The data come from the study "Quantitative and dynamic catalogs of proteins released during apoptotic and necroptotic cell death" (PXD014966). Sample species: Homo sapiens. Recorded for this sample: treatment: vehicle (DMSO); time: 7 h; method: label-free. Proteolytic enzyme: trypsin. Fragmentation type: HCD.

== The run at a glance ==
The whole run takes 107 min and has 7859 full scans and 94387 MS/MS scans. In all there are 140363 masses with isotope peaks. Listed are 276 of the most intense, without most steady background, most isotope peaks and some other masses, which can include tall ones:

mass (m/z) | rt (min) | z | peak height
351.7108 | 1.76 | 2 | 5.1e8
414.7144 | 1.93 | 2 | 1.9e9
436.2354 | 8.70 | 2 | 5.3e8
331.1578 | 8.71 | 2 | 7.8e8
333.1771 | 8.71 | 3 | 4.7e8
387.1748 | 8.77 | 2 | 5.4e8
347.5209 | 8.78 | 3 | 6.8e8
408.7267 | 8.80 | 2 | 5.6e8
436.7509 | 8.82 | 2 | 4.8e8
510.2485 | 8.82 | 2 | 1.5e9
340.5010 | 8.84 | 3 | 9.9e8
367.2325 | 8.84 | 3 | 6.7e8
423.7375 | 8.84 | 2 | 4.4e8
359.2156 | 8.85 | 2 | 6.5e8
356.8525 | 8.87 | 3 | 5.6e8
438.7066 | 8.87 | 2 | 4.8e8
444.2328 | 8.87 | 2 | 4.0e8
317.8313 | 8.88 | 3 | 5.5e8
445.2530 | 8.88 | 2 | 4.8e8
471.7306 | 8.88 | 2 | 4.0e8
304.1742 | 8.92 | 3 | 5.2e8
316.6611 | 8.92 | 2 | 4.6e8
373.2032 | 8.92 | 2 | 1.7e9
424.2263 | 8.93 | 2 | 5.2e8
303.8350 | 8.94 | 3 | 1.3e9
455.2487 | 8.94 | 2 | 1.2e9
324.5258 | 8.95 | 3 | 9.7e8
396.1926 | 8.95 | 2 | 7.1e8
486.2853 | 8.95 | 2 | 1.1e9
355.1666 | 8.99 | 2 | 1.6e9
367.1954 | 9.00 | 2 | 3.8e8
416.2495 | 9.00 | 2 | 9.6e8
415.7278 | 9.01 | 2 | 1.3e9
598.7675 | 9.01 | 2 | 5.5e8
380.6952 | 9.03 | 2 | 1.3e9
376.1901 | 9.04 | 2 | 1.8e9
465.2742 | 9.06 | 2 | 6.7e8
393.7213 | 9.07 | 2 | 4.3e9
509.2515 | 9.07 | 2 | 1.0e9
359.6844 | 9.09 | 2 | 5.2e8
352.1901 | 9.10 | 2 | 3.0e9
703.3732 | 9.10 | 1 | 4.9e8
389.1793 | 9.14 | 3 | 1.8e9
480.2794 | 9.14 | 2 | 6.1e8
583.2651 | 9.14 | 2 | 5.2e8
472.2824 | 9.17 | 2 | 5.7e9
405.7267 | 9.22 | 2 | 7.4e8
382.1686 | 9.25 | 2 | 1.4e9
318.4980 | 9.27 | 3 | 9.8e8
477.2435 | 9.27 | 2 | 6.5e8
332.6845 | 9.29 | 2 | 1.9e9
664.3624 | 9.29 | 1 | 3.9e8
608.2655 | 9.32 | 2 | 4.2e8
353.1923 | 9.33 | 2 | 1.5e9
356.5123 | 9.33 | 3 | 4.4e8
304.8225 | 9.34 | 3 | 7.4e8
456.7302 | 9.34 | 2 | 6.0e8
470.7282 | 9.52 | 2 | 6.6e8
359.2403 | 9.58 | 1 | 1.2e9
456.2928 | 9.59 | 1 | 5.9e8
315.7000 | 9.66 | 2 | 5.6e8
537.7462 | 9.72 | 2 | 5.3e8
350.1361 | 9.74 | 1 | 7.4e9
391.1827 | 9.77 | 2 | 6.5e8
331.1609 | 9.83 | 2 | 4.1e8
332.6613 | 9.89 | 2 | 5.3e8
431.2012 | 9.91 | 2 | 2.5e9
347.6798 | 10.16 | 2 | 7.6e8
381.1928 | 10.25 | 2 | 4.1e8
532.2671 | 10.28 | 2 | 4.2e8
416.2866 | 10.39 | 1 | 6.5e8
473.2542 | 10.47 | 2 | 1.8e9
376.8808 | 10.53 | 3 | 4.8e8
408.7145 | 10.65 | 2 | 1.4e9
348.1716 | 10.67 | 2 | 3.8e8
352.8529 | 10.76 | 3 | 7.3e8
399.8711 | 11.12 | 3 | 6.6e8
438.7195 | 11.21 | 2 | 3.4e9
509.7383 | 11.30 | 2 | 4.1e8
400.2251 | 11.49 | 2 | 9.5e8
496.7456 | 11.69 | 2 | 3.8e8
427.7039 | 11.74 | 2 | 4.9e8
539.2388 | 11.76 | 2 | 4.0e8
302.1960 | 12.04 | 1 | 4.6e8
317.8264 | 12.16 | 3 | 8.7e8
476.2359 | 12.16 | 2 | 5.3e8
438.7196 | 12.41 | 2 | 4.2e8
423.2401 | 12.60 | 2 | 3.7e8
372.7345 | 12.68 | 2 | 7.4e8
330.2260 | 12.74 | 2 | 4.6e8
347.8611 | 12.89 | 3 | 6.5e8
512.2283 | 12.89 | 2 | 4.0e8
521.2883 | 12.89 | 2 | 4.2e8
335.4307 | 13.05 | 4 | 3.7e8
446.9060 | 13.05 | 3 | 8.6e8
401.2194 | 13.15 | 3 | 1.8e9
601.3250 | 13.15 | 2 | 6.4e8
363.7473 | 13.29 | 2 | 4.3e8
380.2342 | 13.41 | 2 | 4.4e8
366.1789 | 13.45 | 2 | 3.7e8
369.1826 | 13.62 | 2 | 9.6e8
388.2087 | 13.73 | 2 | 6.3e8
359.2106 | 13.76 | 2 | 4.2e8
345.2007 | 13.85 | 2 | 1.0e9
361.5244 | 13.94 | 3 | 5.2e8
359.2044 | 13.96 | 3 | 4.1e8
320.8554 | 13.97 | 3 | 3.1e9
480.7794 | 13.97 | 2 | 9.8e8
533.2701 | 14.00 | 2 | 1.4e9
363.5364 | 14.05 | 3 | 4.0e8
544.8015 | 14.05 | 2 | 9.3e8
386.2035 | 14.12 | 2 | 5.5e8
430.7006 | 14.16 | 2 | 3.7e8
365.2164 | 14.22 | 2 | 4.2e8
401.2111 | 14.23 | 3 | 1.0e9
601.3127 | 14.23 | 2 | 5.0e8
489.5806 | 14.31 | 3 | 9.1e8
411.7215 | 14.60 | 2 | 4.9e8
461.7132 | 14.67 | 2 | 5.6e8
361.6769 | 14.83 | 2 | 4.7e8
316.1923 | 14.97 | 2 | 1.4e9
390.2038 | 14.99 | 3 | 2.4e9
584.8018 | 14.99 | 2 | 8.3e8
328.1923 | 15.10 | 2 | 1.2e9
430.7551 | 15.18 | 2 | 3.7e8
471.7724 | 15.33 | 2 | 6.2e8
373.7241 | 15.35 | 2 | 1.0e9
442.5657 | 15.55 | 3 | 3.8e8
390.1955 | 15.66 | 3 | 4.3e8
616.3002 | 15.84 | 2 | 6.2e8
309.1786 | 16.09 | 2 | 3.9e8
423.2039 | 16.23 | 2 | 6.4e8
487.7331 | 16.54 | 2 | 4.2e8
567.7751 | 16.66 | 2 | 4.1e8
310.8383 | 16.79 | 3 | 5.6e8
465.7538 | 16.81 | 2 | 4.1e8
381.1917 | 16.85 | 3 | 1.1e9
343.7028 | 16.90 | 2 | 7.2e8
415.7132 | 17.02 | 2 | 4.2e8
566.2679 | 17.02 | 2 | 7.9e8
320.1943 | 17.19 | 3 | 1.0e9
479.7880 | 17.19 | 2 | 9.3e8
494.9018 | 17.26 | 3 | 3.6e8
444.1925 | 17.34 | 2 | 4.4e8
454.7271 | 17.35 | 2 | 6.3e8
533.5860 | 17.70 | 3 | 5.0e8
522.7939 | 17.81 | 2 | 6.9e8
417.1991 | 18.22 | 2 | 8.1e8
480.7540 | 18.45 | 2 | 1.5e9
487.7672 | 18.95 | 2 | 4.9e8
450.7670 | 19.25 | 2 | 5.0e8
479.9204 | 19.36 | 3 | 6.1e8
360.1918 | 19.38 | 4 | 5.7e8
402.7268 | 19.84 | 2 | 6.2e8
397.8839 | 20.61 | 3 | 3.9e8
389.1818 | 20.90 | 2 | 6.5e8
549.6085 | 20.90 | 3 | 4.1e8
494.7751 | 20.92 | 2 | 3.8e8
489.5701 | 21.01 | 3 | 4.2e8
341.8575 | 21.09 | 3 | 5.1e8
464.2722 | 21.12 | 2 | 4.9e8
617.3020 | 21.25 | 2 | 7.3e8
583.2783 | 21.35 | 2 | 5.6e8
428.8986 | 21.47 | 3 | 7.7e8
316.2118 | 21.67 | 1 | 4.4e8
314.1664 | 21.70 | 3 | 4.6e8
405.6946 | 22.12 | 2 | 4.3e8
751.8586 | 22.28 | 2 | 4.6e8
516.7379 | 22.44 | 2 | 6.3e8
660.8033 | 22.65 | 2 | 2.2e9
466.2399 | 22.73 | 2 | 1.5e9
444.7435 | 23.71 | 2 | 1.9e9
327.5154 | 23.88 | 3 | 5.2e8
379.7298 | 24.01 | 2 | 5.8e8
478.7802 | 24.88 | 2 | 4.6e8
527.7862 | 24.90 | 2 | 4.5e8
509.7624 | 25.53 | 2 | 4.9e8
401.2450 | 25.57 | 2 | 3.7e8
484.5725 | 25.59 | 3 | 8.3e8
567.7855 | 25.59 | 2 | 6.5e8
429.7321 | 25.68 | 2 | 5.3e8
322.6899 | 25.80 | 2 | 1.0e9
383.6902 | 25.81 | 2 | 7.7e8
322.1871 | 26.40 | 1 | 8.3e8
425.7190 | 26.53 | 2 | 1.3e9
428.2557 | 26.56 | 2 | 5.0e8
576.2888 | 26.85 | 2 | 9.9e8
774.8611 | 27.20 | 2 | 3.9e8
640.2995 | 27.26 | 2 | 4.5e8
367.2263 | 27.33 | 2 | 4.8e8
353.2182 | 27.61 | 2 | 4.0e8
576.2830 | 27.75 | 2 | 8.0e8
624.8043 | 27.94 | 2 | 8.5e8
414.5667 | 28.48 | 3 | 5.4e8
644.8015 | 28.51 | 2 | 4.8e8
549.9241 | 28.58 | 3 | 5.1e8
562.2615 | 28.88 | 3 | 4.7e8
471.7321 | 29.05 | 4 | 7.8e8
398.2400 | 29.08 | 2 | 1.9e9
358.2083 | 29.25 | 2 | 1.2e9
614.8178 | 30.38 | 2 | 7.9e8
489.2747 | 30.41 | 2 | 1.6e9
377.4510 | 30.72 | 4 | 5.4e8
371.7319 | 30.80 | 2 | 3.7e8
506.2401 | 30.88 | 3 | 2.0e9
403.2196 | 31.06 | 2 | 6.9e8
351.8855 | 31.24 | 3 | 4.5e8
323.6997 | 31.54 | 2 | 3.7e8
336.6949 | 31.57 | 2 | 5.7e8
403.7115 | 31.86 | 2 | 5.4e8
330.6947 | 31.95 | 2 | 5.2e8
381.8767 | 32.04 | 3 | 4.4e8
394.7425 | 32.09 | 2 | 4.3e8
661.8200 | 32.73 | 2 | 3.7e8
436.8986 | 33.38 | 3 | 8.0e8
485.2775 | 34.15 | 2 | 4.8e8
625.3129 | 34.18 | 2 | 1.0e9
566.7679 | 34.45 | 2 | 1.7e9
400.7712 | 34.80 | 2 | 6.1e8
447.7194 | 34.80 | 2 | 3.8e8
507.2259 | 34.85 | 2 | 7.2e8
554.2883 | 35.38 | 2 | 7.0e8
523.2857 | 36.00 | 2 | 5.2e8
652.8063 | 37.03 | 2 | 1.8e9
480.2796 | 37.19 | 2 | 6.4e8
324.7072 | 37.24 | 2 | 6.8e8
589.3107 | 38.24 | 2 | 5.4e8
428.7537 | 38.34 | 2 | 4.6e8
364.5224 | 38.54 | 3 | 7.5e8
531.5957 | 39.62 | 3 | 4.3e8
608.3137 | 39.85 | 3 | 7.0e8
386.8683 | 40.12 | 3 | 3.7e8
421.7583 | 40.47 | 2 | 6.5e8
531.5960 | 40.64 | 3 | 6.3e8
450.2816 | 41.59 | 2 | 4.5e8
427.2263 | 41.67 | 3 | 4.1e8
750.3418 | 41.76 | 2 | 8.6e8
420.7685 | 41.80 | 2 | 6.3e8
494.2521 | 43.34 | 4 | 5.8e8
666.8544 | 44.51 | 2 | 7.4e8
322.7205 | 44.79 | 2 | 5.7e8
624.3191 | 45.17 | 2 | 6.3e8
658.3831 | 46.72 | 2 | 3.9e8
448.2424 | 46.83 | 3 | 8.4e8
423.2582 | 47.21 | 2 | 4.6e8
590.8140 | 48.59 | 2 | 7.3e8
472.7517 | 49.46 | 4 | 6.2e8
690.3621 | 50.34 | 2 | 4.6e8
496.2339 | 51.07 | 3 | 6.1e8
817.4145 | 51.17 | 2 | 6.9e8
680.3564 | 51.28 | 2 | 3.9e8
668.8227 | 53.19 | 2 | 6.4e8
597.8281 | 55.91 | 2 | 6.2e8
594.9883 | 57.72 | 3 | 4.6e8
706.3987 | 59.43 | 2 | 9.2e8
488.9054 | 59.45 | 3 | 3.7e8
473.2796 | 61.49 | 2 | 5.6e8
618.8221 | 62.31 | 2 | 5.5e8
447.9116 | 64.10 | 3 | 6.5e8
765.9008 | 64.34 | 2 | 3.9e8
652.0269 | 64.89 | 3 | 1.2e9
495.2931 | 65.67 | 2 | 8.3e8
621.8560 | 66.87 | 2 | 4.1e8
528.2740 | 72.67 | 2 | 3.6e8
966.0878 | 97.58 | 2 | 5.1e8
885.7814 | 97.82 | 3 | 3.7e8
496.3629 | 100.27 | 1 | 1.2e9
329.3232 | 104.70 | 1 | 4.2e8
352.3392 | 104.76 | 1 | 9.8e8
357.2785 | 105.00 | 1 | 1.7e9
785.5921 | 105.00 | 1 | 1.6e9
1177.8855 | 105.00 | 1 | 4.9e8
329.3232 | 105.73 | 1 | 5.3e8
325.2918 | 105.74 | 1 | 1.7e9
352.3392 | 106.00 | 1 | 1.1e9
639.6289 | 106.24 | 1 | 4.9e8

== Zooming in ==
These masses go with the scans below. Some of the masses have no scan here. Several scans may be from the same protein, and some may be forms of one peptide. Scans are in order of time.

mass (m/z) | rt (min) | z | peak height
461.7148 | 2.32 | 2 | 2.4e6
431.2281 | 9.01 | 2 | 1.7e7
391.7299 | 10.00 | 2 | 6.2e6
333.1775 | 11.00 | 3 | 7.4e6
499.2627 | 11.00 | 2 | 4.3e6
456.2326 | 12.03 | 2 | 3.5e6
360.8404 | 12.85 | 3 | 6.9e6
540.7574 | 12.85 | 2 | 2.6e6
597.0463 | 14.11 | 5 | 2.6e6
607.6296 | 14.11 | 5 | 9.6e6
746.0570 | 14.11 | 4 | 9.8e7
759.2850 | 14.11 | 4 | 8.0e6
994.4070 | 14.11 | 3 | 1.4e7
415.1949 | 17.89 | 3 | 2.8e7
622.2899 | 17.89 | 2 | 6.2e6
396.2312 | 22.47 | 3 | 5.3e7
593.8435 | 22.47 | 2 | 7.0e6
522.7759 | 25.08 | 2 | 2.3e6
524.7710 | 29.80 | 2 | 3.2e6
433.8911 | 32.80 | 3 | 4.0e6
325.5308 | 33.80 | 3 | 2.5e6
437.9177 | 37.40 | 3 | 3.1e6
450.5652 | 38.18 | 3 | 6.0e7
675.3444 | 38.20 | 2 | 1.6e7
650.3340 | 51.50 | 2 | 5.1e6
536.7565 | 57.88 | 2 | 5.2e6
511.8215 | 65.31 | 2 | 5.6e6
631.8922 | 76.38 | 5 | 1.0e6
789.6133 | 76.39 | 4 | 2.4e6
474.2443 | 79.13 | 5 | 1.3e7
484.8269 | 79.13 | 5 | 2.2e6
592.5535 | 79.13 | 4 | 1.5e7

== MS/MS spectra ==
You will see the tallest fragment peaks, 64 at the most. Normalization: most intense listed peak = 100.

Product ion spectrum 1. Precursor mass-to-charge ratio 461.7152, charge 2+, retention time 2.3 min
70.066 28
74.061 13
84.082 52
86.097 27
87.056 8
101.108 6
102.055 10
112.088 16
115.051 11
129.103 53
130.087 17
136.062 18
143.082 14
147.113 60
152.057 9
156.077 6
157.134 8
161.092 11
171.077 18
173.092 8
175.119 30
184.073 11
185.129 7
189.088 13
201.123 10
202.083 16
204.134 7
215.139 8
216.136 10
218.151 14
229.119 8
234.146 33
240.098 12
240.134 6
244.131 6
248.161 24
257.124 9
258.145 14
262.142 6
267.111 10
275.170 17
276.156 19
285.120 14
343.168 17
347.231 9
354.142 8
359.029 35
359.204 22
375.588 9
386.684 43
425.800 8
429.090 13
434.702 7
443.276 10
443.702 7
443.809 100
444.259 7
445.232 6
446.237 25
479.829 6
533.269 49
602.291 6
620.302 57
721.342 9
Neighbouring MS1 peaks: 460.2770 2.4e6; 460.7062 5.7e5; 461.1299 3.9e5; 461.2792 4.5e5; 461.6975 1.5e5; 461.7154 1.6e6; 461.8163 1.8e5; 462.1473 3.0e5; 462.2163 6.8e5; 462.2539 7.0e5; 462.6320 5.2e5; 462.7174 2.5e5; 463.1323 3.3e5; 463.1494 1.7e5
Candidate sequences:
1. GGSTSSSPSR: 99%
Ions assigned:
70.07  immonium P
74.06  immonium T
87.06  a2
112.09  immonium R-NH3
115.05  b2
175.12  y1
184.07  b3-H2O
202.08  b3
285.12  b4-H2O
359.20  y3
446.24  y4
533.27  y5
602.29  y6-H2O
620.30  y6

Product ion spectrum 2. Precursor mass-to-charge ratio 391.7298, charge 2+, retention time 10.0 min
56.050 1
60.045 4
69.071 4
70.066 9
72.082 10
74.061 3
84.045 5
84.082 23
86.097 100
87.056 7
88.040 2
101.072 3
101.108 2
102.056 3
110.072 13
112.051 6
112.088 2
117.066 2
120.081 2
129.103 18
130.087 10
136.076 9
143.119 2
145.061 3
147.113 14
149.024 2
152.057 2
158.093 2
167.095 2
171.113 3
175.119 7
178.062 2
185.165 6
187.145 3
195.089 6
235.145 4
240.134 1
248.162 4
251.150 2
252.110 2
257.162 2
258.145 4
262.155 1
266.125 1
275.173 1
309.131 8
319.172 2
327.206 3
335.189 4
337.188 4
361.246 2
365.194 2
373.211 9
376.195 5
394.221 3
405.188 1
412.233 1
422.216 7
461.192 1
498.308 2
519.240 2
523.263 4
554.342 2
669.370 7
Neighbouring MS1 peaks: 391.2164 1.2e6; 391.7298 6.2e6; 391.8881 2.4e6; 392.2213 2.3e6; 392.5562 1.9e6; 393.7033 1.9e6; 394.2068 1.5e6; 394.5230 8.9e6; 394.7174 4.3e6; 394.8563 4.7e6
Candidate sequences:
1. IGNHITK: 99%
Ions assigned:
74.06  immonium T
84.08  immonium K-NH3
86.10  immonium L/I
87.06  immonium N
101.11  immonium K
110.07  immonium H
129.10  y1-H2O
130.09  y1-NH3
143.12  a2
147.11  y1
171.11  b2
248.16  y2
251.15  int(HI)
252.11  int(NH)
257.16  a3
309.13  int(GNH)
335.19  y6++
361.25  y3
365.19  int(NHI)
394.22  a4
405.19  b4-NH3
422.22  b4
498.31  y4
669.37  y6

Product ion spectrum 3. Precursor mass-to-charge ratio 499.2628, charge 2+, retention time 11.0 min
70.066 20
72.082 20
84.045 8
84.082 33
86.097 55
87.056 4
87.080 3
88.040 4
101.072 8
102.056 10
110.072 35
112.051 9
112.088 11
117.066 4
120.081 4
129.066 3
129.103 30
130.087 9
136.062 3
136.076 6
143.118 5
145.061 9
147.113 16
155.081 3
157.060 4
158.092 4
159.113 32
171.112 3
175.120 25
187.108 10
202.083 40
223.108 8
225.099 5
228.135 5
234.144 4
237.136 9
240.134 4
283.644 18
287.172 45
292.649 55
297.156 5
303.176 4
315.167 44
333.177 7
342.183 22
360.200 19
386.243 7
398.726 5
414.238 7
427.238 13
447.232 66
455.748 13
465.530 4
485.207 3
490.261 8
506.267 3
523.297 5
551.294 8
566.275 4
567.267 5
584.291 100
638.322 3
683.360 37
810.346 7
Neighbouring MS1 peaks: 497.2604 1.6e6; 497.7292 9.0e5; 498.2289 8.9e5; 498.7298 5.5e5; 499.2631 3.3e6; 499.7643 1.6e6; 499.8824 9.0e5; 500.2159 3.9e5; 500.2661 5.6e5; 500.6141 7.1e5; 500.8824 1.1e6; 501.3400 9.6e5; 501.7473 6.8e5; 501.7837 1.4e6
Candidate sequences:
1. SGGLVHSGGAR: 90%
2. SNLNEHRK: 5%
More than one sequence is compatible with the scan.
Ions assigned (best match):
72.08  immonium V
86.10  immonium L/I
101.07  int(GA-CO)
110.07  immonium H
112.09  immonium R-NH3
117.07  a2
129.07  int(GA)
143.12  int(GL-CO)
145.06  b2
158.09  y1-NH3
171.11  int(GL)
175.12  y1
202.08  b3
225.10  int(HS)
228.14  int(GGL)
237.14  int(VH)
283.64  y6-H2O++
287.17  a4
292.65  y6++
297.16  b4-H2O
303.18  y3
315.17  b4
333.18  y7-H2O++
342.18  y7++
360.20  y4
386.24  a5
398.73  y8++
414.24  b5
427.24  y9++
447.23  y5
455.75  y10++
490.26  precursor-H2O++
523.30  a6
551.29  b6
566.28  y6-H2O
567.27  y6-NH3
584.29  y6
638.32  b7
683.36  y7

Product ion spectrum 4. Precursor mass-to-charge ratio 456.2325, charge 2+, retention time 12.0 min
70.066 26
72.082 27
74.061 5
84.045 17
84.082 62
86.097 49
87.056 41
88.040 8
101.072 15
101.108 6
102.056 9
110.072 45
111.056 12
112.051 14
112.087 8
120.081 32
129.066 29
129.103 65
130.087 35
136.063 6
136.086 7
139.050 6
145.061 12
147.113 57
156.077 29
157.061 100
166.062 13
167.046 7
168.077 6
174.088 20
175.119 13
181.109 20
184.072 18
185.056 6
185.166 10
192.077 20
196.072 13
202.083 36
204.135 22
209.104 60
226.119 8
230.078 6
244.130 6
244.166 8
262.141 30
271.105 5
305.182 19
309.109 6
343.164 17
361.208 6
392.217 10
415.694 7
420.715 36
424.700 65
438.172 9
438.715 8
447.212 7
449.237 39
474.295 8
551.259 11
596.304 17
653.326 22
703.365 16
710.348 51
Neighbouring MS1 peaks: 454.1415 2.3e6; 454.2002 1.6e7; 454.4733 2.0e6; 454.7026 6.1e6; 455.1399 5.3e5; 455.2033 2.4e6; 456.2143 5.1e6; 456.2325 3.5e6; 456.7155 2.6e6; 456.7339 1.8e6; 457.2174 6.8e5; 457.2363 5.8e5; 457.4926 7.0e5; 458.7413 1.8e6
Candidate sequences:
1. AHNDLVDK: 99%
Ions assigned:
72.08  immonium V
84.08  immonium K-NH3
86.10  immonium L/I
87.06  immonium N
88.04  immonium D
101.11  immonium K
110.07  immonium H
129.10  y1-H2O
130.09  y1-NH3
147.11  y1
181.11  a2
209.10  b2
244.13  y2-H2O
262.14  y2
343.16  int(NDL)
361.21  y3
420.72  y7++
438.17  b4
474.30  y4
551.26  b5
703.37  y6

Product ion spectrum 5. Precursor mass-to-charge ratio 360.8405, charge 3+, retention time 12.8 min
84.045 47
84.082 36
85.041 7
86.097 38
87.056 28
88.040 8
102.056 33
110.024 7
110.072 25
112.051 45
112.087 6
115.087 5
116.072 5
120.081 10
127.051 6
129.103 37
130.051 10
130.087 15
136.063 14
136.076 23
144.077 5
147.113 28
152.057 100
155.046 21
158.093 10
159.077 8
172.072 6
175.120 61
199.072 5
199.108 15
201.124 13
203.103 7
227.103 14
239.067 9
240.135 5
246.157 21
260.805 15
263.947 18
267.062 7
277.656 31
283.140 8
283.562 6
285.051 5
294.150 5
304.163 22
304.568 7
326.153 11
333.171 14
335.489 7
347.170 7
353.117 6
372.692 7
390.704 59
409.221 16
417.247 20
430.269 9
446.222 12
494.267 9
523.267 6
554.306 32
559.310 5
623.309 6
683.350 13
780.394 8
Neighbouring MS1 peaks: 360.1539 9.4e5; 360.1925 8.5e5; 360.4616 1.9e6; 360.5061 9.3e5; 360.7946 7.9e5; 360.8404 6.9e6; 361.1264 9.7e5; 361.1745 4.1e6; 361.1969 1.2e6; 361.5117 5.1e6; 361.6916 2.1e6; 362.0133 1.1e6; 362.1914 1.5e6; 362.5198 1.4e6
Candidate sequences:
1. NGEPEHIER: 99%
Ions assigned:
84.05  immonium E-H2O
86.10  immonium L/I
87.06  a1
102.06  immonium E
110.07  immonium H
112.09  immonium R-NH3
144.08  a2
155.05  b2-NH3
158.09  y1-NH3
172.07  b2
175.12  y1
260.81  y6+++
277.66  y4++
304.16  y2
333.17  y5-H2O++
390.70  y6++
417.25  y3
446.22  y7-H2O++
554.31  y4
683.35  y5
780.39  y6

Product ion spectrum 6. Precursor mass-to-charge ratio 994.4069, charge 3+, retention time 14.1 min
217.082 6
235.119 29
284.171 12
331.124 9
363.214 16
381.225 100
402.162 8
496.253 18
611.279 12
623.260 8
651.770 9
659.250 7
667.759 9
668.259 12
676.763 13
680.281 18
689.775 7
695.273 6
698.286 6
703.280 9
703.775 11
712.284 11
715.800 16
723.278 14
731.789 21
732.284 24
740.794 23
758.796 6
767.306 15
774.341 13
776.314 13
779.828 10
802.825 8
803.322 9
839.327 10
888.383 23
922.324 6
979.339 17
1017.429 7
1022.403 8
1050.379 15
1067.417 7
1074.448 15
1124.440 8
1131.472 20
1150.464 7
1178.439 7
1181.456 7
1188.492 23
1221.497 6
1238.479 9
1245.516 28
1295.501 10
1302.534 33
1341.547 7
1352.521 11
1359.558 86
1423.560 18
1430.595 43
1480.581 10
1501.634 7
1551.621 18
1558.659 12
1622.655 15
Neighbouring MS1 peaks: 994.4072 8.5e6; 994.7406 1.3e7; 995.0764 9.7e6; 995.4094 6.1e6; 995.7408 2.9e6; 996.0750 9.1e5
Candidate sequences:
1. TDNAGDQHGGGGGGGGGAGAAGGGGGGENYDDPHK: 99%
Ions assigned:
217.08  b2
235.12  int(PH)
284.17  y2
331.12  b3
363.21  y3-H2O
381.23  y3
402.16  b4
496.25  y4
611.28  y5
623.26  y12++
651.77  y13++
667.76  b17-H2O++
668.26  b17-H2O++ M+1
676.76  b17++
680.28  y14++
703.28  b18-H2O++
703.78  b18-NH3++
712.28  b18++
715.80  y15++
731.79  b19-H2O++
732.28  b19-NH3++
740.79  b19++
767.31  b20-H2O++
774.34  y6
776.31  b20++
779.83  y17++
802.83  b21-H2O++
803.32  b21-NH3++
839.33  b8
888.38  y7
1017.43  y8
1050.38  b12-NH3
1067.42  b12
1074.45  y9
1124.44  b13
1131.47  y10
1181.46  b14
1188.49  y11
1238.48  b15
1245.52  y12
1295.50  b16
1302.53  y13
1341.55  y14-H2O
1352.52  b17
1359.56  y14
1423.56  b18
1430.60  y15
1480.58  b19
1501.63  y16
1551.62  b20
1558.66  y17
1622.66  b21

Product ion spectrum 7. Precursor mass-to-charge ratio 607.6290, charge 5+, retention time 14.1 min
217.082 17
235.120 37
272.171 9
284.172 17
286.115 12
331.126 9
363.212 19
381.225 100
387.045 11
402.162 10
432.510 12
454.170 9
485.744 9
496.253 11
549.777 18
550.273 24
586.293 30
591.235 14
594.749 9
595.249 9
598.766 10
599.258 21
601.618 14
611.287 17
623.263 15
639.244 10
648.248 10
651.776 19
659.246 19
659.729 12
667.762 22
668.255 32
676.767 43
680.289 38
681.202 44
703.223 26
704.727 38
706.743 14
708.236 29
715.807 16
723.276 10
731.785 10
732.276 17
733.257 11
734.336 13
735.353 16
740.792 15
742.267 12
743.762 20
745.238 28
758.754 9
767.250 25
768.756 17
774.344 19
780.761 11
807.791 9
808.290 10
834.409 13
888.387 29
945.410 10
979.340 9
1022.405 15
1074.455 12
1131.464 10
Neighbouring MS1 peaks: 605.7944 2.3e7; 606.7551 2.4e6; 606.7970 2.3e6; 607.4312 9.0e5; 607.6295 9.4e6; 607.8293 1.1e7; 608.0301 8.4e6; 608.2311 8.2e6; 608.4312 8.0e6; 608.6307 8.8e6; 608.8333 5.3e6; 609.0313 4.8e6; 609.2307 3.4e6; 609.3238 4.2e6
Candidate sequences: no confident match

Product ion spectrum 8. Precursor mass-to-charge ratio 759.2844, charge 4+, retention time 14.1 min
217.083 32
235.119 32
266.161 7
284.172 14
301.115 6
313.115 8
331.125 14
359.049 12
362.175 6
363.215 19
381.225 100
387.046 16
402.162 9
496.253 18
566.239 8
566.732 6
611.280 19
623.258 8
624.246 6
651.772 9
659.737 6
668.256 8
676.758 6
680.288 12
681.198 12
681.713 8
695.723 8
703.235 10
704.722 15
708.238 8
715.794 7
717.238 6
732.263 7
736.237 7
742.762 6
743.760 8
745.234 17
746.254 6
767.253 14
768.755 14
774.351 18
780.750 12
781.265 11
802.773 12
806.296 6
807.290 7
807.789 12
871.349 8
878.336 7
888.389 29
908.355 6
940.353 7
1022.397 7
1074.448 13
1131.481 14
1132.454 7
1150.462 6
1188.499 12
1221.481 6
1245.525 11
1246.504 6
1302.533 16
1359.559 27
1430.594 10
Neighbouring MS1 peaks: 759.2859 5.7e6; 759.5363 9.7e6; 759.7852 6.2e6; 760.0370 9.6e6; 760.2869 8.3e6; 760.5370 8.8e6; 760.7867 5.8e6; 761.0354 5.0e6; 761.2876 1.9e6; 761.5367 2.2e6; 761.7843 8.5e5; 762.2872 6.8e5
Candidate sequences: no confident match

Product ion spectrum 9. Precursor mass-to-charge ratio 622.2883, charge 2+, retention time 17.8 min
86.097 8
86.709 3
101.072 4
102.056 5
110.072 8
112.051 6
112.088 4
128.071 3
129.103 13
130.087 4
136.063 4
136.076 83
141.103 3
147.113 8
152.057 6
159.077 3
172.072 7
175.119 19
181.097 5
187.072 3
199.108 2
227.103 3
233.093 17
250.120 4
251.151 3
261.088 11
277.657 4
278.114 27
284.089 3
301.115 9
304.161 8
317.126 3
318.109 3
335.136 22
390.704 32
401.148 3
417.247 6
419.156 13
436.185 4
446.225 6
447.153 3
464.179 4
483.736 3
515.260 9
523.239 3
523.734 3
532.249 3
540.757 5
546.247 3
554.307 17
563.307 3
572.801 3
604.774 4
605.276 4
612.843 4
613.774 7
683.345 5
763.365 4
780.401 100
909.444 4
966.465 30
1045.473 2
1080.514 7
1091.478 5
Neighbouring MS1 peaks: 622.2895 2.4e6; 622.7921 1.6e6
Relative to scan 5, this peptide measures about 163.06 Da heavier. Shared peaks include scan 5's y1, y2, y3, y4, y5, y6 and y6++. Moved by the same mass: scan 5's b2 to 335.14 (b3 here).
Candidate sequences:
1. YNGEPEHIER: 99%
Ions assigned:
86.10  immonium L/I
102.06  immonium E
110.07  immonium H
112.09  immonium R-NH3
136.08  immonium Y
159.08  int(GE-CO)
172.07  int(NG)
175.12  y1
187.07  int(GE)
199.11  int(EP-CO)
227.10  int(EP)
250.12  a2
251.15  int(HI)
261.09  b2-NH3
278.11  b2
301.12  int(NGE)
304.16  y2
317.13  b3-H2O
318.11  b3-NH3
335.14  b3
390.70  y6++
417.25  y3
436.19  a4
446.23  y7-H2O++
447.15  b4-NH3
464.18  b4
483.74  y8++
532.25  y9-NH3++
540.76  y9++
554.31  y4
613.77  precursor-NH3++
683.35  y5
780.40  y6
909.44  y7
966.47  y8
1080.51  y9

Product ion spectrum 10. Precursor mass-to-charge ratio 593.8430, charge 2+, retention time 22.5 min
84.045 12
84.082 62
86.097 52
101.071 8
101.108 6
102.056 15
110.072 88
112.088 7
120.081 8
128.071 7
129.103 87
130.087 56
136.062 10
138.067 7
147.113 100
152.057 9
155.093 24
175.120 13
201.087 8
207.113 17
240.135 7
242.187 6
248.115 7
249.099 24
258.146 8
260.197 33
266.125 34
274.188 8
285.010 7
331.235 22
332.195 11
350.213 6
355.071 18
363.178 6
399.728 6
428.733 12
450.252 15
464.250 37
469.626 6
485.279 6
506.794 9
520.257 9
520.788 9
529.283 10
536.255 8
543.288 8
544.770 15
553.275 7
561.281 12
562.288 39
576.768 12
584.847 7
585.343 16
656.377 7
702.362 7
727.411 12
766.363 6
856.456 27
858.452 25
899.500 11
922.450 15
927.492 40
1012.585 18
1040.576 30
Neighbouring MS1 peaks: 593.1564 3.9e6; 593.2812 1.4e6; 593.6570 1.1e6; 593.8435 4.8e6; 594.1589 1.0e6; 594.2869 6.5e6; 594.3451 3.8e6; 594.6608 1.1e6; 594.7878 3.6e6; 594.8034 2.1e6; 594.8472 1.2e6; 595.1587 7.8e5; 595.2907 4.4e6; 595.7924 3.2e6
Candidate sequences:
1. RKEELAEALK: 99%
Ions assigned:
84.05  immonium E-H2O
84.08  immonium K-NH3
86.10  immonium L/I
101.11  immonium K
102.06  immonium E
112.09  immonium R-NH3
129.10  y1-H2O
130.09  y1-NH3
147.11  y1
242.19  y2-H2O
260.20  y2
331.24  y3
428.73  b7++
464.25  b8++
520.79  b9++
543.29  b4
656.38  b5
727.41  b6
856.46  b7
899.50  a8
927.49  b8
1012.59  a9
1040.58  b9

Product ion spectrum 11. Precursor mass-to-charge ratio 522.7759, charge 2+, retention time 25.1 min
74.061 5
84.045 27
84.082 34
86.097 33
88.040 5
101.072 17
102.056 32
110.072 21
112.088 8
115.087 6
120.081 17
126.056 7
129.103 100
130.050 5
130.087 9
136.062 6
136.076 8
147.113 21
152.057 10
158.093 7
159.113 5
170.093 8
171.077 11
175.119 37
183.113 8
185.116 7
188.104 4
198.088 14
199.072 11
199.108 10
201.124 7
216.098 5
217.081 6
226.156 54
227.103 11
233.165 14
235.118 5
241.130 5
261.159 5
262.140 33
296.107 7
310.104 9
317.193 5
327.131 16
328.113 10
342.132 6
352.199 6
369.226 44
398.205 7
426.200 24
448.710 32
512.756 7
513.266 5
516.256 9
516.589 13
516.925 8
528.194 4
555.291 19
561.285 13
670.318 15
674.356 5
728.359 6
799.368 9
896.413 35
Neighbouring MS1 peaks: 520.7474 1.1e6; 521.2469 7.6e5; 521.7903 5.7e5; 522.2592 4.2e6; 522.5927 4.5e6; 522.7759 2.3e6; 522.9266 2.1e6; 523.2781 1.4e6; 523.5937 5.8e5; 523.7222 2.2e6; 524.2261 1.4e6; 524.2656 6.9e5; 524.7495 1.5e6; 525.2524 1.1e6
Candidate sequences:
1. [Acetyl]-ATRVEEAAR: 50%
2. EREALEAAR: 35%
More than one sequence is compatible with the scan.
Ions assigned (best match):
74.06  immonium T
84.05  immonium E-H2O
102.06  immonium E
112.09  immonium R-NH3
158.09  y1-NH3
175.12  y1
317.19  y3
674.36  y6
728.36  b6
Looks chimeric with: QSEVPKPEDGEPPR (3+, m/z 522.26): b2 216.10, y3 369.23, y5 555.29, y6 670.32, y8 896.41

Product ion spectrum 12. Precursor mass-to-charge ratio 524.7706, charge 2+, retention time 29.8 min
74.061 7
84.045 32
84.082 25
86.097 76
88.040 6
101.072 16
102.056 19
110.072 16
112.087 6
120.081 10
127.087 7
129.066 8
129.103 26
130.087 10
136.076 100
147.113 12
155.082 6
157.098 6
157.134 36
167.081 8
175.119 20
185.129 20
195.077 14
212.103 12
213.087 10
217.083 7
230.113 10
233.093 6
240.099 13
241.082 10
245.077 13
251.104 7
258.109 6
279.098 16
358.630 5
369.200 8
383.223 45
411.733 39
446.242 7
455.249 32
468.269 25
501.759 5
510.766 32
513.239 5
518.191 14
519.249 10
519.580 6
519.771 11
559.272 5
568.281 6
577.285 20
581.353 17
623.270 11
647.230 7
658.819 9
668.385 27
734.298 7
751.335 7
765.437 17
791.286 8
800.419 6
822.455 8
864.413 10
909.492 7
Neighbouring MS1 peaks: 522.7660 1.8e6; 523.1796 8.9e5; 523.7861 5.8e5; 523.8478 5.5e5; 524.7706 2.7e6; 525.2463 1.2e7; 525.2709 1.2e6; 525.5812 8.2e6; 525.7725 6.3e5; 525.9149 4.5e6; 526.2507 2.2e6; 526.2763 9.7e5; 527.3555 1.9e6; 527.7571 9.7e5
Candidate sequences:
1. ALLQM[Oxidation]AEEK: 99%
Ions assigned:
84.05  immonium E-H2O
84.08  immonium K-NH3
86.10  immonium L/I
101.07  immonium Q
102.06  immonium E
129.10  y1-H2O
130.09  y1-NH3
147.11  y1
157.13  a2
185.13  b2
559.27  y5-CH4SO
623.27  y5
734.30  y6-NH3
751.34  y6
800.42  y7-CH4SO
864.41  y7

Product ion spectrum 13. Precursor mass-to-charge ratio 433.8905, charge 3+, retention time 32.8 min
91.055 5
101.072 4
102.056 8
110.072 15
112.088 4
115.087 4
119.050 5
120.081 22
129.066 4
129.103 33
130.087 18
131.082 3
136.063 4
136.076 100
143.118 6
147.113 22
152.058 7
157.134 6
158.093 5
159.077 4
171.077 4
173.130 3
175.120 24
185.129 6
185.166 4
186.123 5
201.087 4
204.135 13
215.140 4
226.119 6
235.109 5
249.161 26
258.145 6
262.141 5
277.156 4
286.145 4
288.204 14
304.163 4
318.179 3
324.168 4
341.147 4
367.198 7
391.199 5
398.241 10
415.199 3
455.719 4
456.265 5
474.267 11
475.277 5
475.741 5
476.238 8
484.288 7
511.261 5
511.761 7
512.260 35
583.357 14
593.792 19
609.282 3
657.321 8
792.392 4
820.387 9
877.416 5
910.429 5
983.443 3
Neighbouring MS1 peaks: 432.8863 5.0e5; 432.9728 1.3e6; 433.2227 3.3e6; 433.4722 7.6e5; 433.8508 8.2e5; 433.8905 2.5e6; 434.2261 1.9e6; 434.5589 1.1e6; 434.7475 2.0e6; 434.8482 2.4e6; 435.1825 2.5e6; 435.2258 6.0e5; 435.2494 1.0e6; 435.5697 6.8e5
Candidate sequences:
1. LYLEREEYGK: 99%
Ions assigned:
102.06  immonium E
112.09  immonium R-NH3
129.10  y1-H2O
130.09  y1-NH3
136.08  immonium Y
147.11  y1
186.12  y2-H2O
204.14  y2
249.16  a2
277.16  b2
367.20  y3
391.20  y6++
455.72  y7++
512.26  y8++
593.79  y9++
910.43  y7

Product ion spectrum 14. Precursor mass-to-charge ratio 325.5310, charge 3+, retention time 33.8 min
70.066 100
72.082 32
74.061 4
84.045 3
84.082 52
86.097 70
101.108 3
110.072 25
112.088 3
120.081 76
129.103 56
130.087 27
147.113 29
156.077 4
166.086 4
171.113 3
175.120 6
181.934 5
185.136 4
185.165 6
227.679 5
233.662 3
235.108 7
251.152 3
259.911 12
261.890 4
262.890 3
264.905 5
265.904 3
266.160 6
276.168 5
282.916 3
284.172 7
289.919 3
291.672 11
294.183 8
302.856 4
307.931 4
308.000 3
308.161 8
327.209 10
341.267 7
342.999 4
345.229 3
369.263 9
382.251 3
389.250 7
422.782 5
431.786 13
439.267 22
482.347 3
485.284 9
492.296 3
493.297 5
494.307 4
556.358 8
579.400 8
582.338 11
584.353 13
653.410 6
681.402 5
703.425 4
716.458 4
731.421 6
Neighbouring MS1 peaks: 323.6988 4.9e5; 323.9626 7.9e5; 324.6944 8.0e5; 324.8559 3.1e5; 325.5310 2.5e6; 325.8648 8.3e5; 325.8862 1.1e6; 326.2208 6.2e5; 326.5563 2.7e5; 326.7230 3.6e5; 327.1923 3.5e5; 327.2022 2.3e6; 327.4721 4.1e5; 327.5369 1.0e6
Candidate sequences:
1. PTRLNVFK: 90%
Ions assigned:
70.07  immonium P
72.08  immonium V
74.06  y1++
84.08  immonium K-NH3
86.10  immonium L/I
101.11  immonium K
112.09  immonium R-NH3
120.08  immonium F
129.10  y1-H2O
130.09  y1-NH3
147.11  y1
171.11  a2
291.67  b5++
294.18  y2
439.27  y7++
485.28  int(TRLN)
582.34  b5
653.41  a6
681.40  b6

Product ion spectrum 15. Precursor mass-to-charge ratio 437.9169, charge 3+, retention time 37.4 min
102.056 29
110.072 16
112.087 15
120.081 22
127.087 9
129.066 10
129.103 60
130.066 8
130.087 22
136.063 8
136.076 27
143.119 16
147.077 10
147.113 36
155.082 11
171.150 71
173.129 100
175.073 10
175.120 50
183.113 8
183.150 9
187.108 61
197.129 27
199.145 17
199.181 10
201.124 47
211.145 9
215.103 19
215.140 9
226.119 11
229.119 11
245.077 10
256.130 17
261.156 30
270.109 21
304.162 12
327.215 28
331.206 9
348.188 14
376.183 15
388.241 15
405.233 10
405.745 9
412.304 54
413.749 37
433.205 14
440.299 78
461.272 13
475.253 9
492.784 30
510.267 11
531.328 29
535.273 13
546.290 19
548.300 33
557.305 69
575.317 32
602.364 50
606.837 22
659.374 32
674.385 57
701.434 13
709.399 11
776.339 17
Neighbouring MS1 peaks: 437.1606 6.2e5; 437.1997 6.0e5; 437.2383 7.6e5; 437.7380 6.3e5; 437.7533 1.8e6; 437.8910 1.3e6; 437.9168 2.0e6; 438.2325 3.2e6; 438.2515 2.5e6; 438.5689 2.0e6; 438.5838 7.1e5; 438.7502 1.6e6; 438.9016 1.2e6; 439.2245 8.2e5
Candidate sequences:
1. VVEGTPLIDGRR: 99%
Ions assigned:
102.06  immonium E
112.09  immonium R-NH3
171.15  a2
175.12  y1
199.15  b2
256.13  int(GTP)
388.24  y3
405.23  y7-NH3++
413.75  y7++
492.78  y9++
548.30  y10-H2O++
557.31  y10++
606.84  y11++
Looks chimeric with: RLGLPGDEVDNK (3+, m/z 438.23): y1 147.11, y2 261.16, b3 327.22, y3 376.18, b4 440.30, y4 475.25, b7 709.40, y7 776.34

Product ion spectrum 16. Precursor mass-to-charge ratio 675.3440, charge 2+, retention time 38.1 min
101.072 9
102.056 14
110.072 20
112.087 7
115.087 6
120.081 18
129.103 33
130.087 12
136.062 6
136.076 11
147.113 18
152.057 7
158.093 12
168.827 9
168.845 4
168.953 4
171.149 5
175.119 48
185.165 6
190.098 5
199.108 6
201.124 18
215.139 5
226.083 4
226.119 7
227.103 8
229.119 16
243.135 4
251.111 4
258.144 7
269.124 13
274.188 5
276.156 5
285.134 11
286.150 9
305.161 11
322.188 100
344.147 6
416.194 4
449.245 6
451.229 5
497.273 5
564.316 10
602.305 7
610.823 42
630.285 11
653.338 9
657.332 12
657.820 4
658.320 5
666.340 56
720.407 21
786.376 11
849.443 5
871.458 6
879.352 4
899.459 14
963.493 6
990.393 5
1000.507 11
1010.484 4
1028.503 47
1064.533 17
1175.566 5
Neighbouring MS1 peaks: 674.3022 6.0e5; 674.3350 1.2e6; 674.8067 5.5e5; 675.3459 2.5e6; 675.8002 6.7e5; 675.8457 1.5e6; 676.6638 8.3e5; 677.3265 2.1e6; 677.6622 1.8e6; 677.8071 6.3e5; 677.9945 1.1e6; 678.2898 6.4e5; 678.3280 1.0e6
Candidate sequences:
1. ERTNEGVIEFR: 99%
Ions assigned:
102.06  a1
112.09  immonium R-NH3
120.08  immonium F
158.09  y1-NH3
175.12  y1
215.14  int(IE-CO)
243.14  int(IE)
269.12  b2-NH3
286.15  b2
305.16  y2-NH3
322.19  y2
451.23  y3
564.32  y4
602.31  y10-NH3++
610.82  y10++
630.29  b5
666.34  precursor-H2O++
720.41  y6
786.38  b7
849.44  y7
899.46  b8
963.49  y8
1000.51  a9
1010.48  b9-H2O
1028.50  b9
1064.53  y9
1175.57  b10

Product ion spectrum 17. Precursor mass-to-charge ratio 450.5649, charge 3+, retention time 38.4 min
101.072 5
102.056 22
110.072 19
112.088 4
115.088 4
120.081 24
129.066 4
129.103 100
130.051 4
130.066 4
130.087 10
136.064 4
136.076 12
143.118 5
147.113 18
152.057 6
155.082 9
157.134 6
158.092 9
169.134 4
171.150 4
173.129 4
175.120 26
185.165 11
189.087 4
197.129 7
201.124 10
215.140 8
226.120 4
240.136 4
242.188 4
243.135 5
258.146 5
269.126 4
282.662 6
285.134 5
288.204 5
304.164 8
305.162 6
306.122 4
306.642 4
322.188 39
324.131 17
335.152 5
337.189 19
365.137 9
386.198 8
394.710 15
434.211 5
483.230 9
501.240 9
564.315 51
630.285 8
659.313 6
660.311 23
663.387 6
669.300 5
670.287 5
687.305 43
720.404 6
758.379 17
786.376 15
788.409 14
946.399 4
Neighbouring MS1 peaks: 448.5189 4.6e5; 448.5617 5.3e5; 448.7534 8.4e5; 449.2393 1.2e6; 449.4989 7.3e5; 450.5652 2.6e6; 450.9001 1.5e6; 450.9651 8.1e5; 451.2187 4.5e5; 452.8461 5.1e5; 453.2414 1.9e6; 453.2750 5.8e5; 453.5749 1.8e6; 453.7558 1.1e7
The same neutral mass as scan 16, at another charge and at about the same time. The peaks in common include that scan's b5, b7, y1, y2, y4 and y6.
Candidate sequences:
1. ERTNEGVIEFR: 99%
Ions assigned:
102.06  a1
112.09  immonium R-NH3
120.08  immonium F
158.09  y1-NH3
175.12  y1
215.14  int(IE-CO)
226.12  y3++
243.14  int(IE)
269.13  b2-NH3
282.66  y4++
305.16  y2-NH3
306.64  b5-H2O++
322.19  y2
335.15  b6-H2O++
434.21  y3-NH3
483.23  b4-H2O
501.24  b4
564.32  y4
630.29  b5
659.31  a6
663.39  y5
669.30  b6-H2O
670.29  b6-NH3
687.31  b6
720.40  y6
758.38  a7
786.38  b7

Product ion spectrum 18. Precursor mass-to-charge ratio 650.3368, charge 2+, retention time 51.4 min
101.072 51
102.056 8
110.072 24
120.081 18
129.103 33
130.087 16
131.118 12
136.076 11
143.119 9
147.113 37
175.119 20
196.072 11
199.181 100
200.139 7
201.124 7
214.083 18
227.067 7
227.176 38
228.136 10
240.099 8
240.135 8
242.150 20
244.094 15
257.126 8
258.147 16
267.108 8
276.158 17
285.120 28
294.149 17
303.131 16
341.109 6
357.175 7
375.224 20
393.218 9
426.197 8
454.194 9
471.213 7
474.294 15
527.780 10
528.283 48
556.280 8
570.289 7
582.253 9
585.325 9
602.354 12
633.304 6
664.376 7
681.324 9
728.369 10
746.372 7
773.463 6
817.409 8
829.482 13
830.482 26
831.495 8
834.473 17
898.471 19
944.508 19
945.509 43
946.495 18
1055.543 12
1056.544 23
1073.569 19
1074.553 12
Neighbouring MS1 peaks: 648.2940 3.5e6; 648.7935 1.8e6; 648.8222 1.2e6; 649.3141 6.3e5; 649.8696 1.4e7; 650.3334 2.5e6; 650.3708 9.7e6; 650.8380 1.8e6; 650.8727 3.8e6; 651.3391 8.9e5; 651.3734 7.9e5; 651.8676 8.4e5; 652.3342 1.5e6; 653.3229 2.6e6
Candidate sequences:
1. GSSAVGLTAYVM[Oxidation]K: 99%
Ions assigned:
129.10  y1-H2O
130.09  y1-NH3
136.08  immonium Y
147.11  y1
214.08  b3-H2O
285.12  b4-H2O
294.15  y2
303.13  b4
393.22  y3
556.28  y4
728.37  y6
834.47  y8-CH4SO
898.47  y8
Looks chimeric with: ILQDGGLQVVEK (2+, m/z 649.87): b2 227.18, y2 276.16, y3 375.22, y4 474.29, y5 602.35, y8 829.48, y9 944.51

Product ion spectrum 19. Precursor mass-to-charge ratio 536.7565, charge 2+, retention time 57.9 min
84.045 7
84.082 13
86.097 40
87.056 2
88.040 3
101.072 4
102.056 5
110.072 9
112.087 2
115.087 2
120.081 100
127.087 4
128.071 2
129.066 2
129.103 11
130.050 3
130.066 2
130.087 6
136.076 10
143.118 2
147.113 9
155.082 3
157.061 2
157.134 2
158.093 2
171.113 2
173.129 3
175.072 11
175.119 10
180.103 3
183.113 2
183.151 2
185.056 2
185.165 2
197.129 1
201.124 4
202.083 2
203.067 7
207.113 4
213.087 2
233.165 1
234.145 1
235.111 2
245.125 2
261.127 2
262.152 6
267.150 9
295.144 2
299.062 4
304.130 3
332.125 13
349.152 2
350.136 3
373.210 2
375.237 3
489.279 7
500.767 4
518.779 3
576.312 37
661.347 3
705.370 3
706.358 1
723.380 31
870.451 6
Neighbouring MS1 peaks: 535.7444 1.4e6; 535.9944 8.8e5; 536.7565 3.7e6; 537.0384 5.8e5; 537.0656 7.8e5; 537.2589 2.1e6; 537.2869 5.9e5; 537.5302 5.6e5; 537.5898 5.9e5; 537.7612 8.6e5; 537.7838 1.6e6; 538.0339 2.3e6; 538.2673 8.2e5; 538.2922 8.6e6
Candidate sequences:
1. DSFFSNISR: 99%
Ions assigned:
86.10  immonium L/I
87.06  immonium N
88.04  a1
112.09  immonium R-NH3
120.08  immonium F
158.09  y1-NH3
173.13  int(IS-CO)
175.07  a2
175.12  y1
183.11  int(IS-H2O)
185.06  b2-H2O
201.12  int(IS)
202.08  int(SN)
203.07  b2
245.13  y2-NH3
262.15  y2
267.15  int(FF-CO)
295.14  int(FF)
332.13  b3-H2O
349.15  int(FSN)
350.14  b3
375.24  y3
489.28  y4
576.31  y5
705.37  y6-H2O
706.36  y6-NH3
723.38  y6
870.45  y7

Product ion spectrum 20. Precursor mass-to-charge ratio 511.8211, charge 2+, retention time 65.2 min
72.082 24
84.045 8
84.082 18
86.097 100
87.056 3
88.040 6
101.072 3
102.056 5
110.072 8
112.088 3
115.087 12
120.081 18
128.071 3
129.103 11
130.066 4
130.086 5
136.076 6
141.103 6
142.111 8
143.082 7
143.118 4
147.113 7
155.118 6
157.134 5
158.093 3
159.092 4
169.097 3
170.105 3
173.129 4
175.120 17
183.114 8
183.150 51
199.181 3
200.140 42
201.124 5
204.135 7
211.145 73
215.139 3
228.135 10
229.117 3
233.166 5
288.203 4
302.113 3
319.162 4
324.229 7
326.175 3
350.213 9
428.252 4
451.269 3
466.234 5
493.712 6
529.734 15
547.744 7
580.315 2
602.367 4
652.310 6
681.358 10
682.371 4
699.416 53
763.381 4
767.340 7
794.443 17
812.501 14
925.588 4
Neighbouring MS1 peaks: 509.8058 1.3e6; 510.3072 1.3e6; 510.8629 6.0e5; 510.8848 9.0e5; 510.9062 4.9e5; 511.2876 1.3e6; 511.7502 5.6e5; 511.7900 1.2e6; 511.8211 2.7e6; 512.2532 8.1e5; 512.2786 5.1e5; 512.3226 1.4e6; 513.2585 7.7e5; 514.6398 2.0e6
Candidate sequences:
1. PLLPSQLVR: 85%
2. PLLVPKAER: 10%
More than one sequence is compatible with the scan.
Ions assigned (best match):
72.08  immonium V
84.05  immonium Q-NH3
86.10  immonium L/I
101.07  immonium Q
112.09  immonium R-NH3
158.09  y1-NH3
175.12  y1
183.15  a2
211.15  b2
324.23  b3
350.21  y6++
428.25  int(SQLV)
602.37  y5
699.42  y6
812.50  y7
925.59  y8

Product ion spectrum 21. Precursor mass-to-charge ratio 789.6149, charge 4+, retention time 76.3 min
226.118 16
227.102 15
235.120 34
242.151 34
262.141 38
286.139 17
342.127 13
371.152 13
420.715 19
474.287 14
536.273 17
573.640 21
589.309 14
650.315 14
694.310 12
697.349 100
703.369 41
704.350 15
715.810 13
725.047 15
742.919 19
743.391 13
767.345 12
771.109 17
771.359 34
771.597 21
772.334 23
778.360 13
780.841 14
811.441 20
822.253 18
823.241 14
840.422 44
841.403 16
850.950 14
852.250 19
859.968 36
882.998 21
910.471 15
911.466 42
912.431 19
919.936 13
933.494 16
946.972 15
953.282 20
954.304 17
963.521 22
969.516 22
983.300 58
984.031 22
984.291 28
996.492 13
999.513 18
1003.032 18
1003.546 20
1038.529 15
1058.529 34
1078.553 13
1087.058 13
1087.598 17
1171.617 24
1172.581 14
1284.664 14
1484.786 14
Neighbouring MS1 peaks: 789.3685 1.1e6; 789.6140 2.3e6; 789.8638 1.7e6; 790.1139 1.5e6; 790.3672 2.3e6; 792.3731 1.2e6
Against scan 4, the neutral mass is about 2243.98 Da heavier. Recurring here: scan 4's y2, y4, y6 and y7++.
Candidate sequences:
1. LQESPEDMPAGQTPHTVILFAHNDLVDK, carrying an iron(III) ion in place of three protons (+52.911 Da) at an undetermined site: 90%
Ions assigned:
226.12  int(PAG)
227.10  int(PE)
235.12  int(PH)
242.15  b2
262.14  y2
420.72  y7++
474.29  y4
573.64  y15+++
589.31  y5
703.37  y6
725.05  y20+++
742.92  y13++
811.44  y14++
840.42  y7
850.95  y15-H2O++
852.25  b7
859.97  y15++
910.47  y16++
911.47  y8
983.30  b8
1003.03  y18++
1038.53  y19++
1058.53  y9
1078.55  y20-NH3++
1087.06  y20++
1171.62  y10
1484.79  y13

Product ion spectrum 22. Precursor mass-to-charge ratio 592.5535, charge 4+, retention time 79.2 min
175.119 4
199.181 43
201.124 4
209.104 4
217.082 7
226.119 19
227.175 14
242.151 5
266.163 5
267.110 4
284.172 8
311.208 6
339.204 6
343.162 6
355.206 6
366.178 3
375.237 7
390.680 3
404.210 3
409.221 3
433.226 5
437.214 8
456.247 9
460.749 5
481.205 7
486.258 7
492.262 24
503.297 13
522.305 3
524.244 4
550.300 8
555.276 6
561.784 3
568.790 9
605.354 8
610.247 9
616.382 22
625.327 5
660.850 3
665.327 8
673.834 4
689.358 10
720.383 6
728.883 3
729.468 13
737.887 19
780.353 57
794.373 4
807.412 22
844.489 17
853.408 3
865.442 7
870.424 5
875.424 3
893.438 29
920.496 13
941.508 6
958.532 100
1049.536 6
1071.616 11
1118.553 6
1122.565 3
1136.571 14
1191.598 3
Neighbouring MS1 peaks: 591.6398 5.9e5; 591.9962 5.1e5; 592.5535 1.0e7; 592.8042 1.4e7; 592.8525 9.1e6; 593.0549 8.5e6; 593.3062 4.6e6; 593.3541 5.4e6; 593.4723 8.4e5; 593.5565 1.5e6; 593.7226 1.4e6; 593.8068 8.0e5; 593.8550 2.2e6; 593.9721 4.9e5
Candidate sequences:
1. AVEHLDDLPGALSELSDLHAHK: 99%
Ions assigned:
201.12  int(LS)
209.10  int(HA)
217.08  int(SE)
226.12  int(PGA)
242.15  int(GAL)
266.16  y2-H2O
267.11  int(EH)
284.17  y2
339.20  int(LPGA)
355.21  y3
366.18  int(VEH)
390.68  b7++
404.21  y7++
409.22  a4
437.21  b4
460.75  y8++
481.21  int(HLDD)
492.26  y4
522.31  a5
550.30  b5
555.28  int(PGALSE)
568.79  y10++
605.35  y5
625.33  y11++
660.85  y12++
665.33  b6
689.36  y13++
720.38  y6
728.88  y14-H2O++
737.89  y14++
780.35  b7
807.41  y7
865.44  a8
875.42  b8-H2O
893.44  b8
920.50  y8
1049.54  y9
1118.55  b11
1136.57  y10
Looks chimeric with: IINDLLQSLR (2+, m/z 592.85): y1 175.12, b2 227.18, y3 375.24, b4 456.25, y4 503.30, y5 616.38, y7 844.49, y8 958.53, y9 1071.62

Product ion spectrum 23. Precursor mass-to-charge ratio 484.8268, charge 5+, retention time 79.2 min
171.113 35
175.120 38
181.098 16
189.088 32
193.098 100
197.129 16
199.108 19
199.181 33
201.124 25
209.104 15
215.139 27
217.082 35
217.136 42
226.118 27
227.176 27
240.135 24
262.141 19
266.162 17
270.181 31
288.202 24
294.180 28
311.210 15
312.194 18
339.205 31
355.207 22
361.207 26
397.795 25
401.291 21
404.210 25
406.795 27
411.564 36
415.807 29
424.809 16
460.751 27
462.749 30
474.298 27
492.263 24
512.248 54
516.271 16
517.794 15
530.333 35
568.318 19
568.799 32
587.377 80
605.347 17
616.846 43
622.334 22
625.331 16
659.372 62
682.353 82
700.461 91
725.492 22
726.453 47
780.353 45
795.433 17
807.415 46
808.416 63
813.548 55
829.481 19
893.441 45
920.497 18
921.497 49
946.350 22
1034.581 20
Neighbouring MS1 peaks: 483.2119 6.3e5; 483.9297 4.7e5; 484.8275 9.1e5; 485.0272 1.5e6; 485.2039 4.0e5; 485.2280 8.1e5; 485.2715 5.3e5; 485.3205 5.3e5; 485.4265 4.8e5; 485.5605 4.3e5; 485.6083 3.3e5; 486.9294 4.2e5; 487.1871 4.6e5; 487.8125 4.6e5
Candidate sequences:
1. AVEHLDDLPGALSELSDLHAHK and an iron(III) ion in place of three protons (+52.911 Da), position not fixed by the fragments: 40%
Ions assigned:
171.11  b2
266.16  y2-H2O
355.21  y3
404.21  y7++
460.75  y8++
516.27  y9-H2O++
605.35  y5
625.33  y11++
807.42  y7
920.50  y8
946.35  b8

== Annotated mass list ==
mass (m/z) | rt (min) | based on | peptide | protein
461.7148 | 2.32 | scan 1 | GGSTSSSPSR | LBR
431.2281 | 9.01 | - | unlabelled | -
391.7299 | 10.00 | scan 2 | IGNHITK | IDE
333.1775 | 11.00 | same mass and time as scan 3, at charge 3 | SGGLVHSGGAR | PRAM1
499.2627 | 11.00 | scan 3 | SGGLVHSGGAR | PRAM1
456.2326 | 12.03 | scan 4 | AHNDLVDK | MCM4
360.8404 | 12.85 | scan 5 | NGEPEHIER | LBR
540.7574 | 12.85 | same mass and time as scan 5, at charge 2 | NGEPEHIER | LBR
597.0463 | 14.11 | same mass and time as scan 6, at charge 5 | TDNAGDQHGGGGGGGGGAGAAGGGGGGENYDDPHK | HNRNPL
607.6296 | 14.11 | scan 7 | unlabelled | -
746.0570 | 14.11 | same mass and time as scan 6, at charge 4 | TDNAGDQHGGGGGGGGGAGAAGGGGGGENYDDPHK | HNRNPL
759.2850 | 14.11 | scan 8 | unlabelled | -
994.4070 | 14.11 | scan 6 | TDNAGDQHGGGGGGGGGAGAAGGGGGGENYDDPHK | HNRNPL
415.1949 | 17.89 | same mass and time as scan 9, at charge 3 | YNGEPEHIER | LBR
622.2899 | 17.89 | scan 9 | YNGEPEHIER | LBR
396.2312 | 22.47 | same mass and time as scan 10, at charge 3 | RKEELAEALK | MCM4
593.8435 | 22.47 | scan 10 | RKEELAEALK | MCM4
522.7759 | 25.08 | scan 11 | [Acetyl]-ATRVEEAAR (uncertain) | TXLNG, if the peptide is right
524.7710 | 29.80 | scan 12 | ALLQM[Oxidation]AEEK | TXLNG
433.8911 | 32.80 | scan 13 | LYLEREEYGK | COPS2
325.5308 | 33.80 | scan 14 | PTRLNVFK | HNRNPL
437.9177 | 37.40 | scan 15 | VVEGTPLIDGRR | LBR
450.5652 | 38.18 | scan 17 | ERTNEGVIEFR | SRSF6
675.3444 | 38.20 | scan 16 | ERTNEGVIEFR | SRSF6
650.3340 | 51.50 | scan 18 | GSSAVGLTAYVM[Oxidation]K | MCM4
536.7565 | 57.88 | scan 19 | DSFFSNISR | TBC1D5
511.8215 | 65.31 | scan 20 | PLLPSQLVR | IDE
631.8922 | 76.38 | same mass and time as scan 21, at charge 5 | LQESPEDMPAGQTPHTVILFAHNDLVDK with an iron(III) ion in place of three protons (+52.911 Da) (unlocalised) | MCM4
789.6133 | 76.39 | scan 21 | LQESPEDMPAGQTPHTVILFAHNDLVDK with an iron(III) ion in place of three protons (+52.911 Da) (unlocalised) | MCM4
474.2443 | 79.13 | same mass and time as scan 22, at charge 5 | AVEHLDDLPGALSELSDLHAHK | HBA of Bos taurus (or a close relative), a contaminant
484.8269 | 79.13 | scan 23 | AVEHLDDLPGALSELSDLHAHK with an iron(III) ion in place of three protons (+52.911 Da) (unlocalised) (only a guess) | HBA of Bos taurus (or a close relative), a contaminant, if the peptide is right
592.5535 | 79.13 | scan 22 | AVEHLDDLPGALSELSDLHAHK | HBA of Bos taurus (or a close relative), a contaminant

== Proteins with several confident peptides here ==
- Scans 1, 5, 9 and 15: 4 peptides of Delta(14)-sterol reductase LBR (LBR, Q14739). These scans cover residues 65-74, 132-141 and 280-291 of its 615 residues.
- Scans 2 and 20: 2 peptides of Insulin-degrading enzyme (IDE, P14735). These scans cover residues 50-56 and 757-765 of its 1019 residues.
- Scans 4, 10, 18 and 21: 4 peptides of DNA replication licensing factor MCM4 (MCM4, P33991). These scans cover residues 354-381, 537-549 and 797-806 of its 863 residues.
- Scans 6 and 14: 2 peptides of Heterogeneous nuclear ribonucleoprotein L (HNRNPL, P14866). These scans cover residues 63-97 and 270-277 of its 589 residues.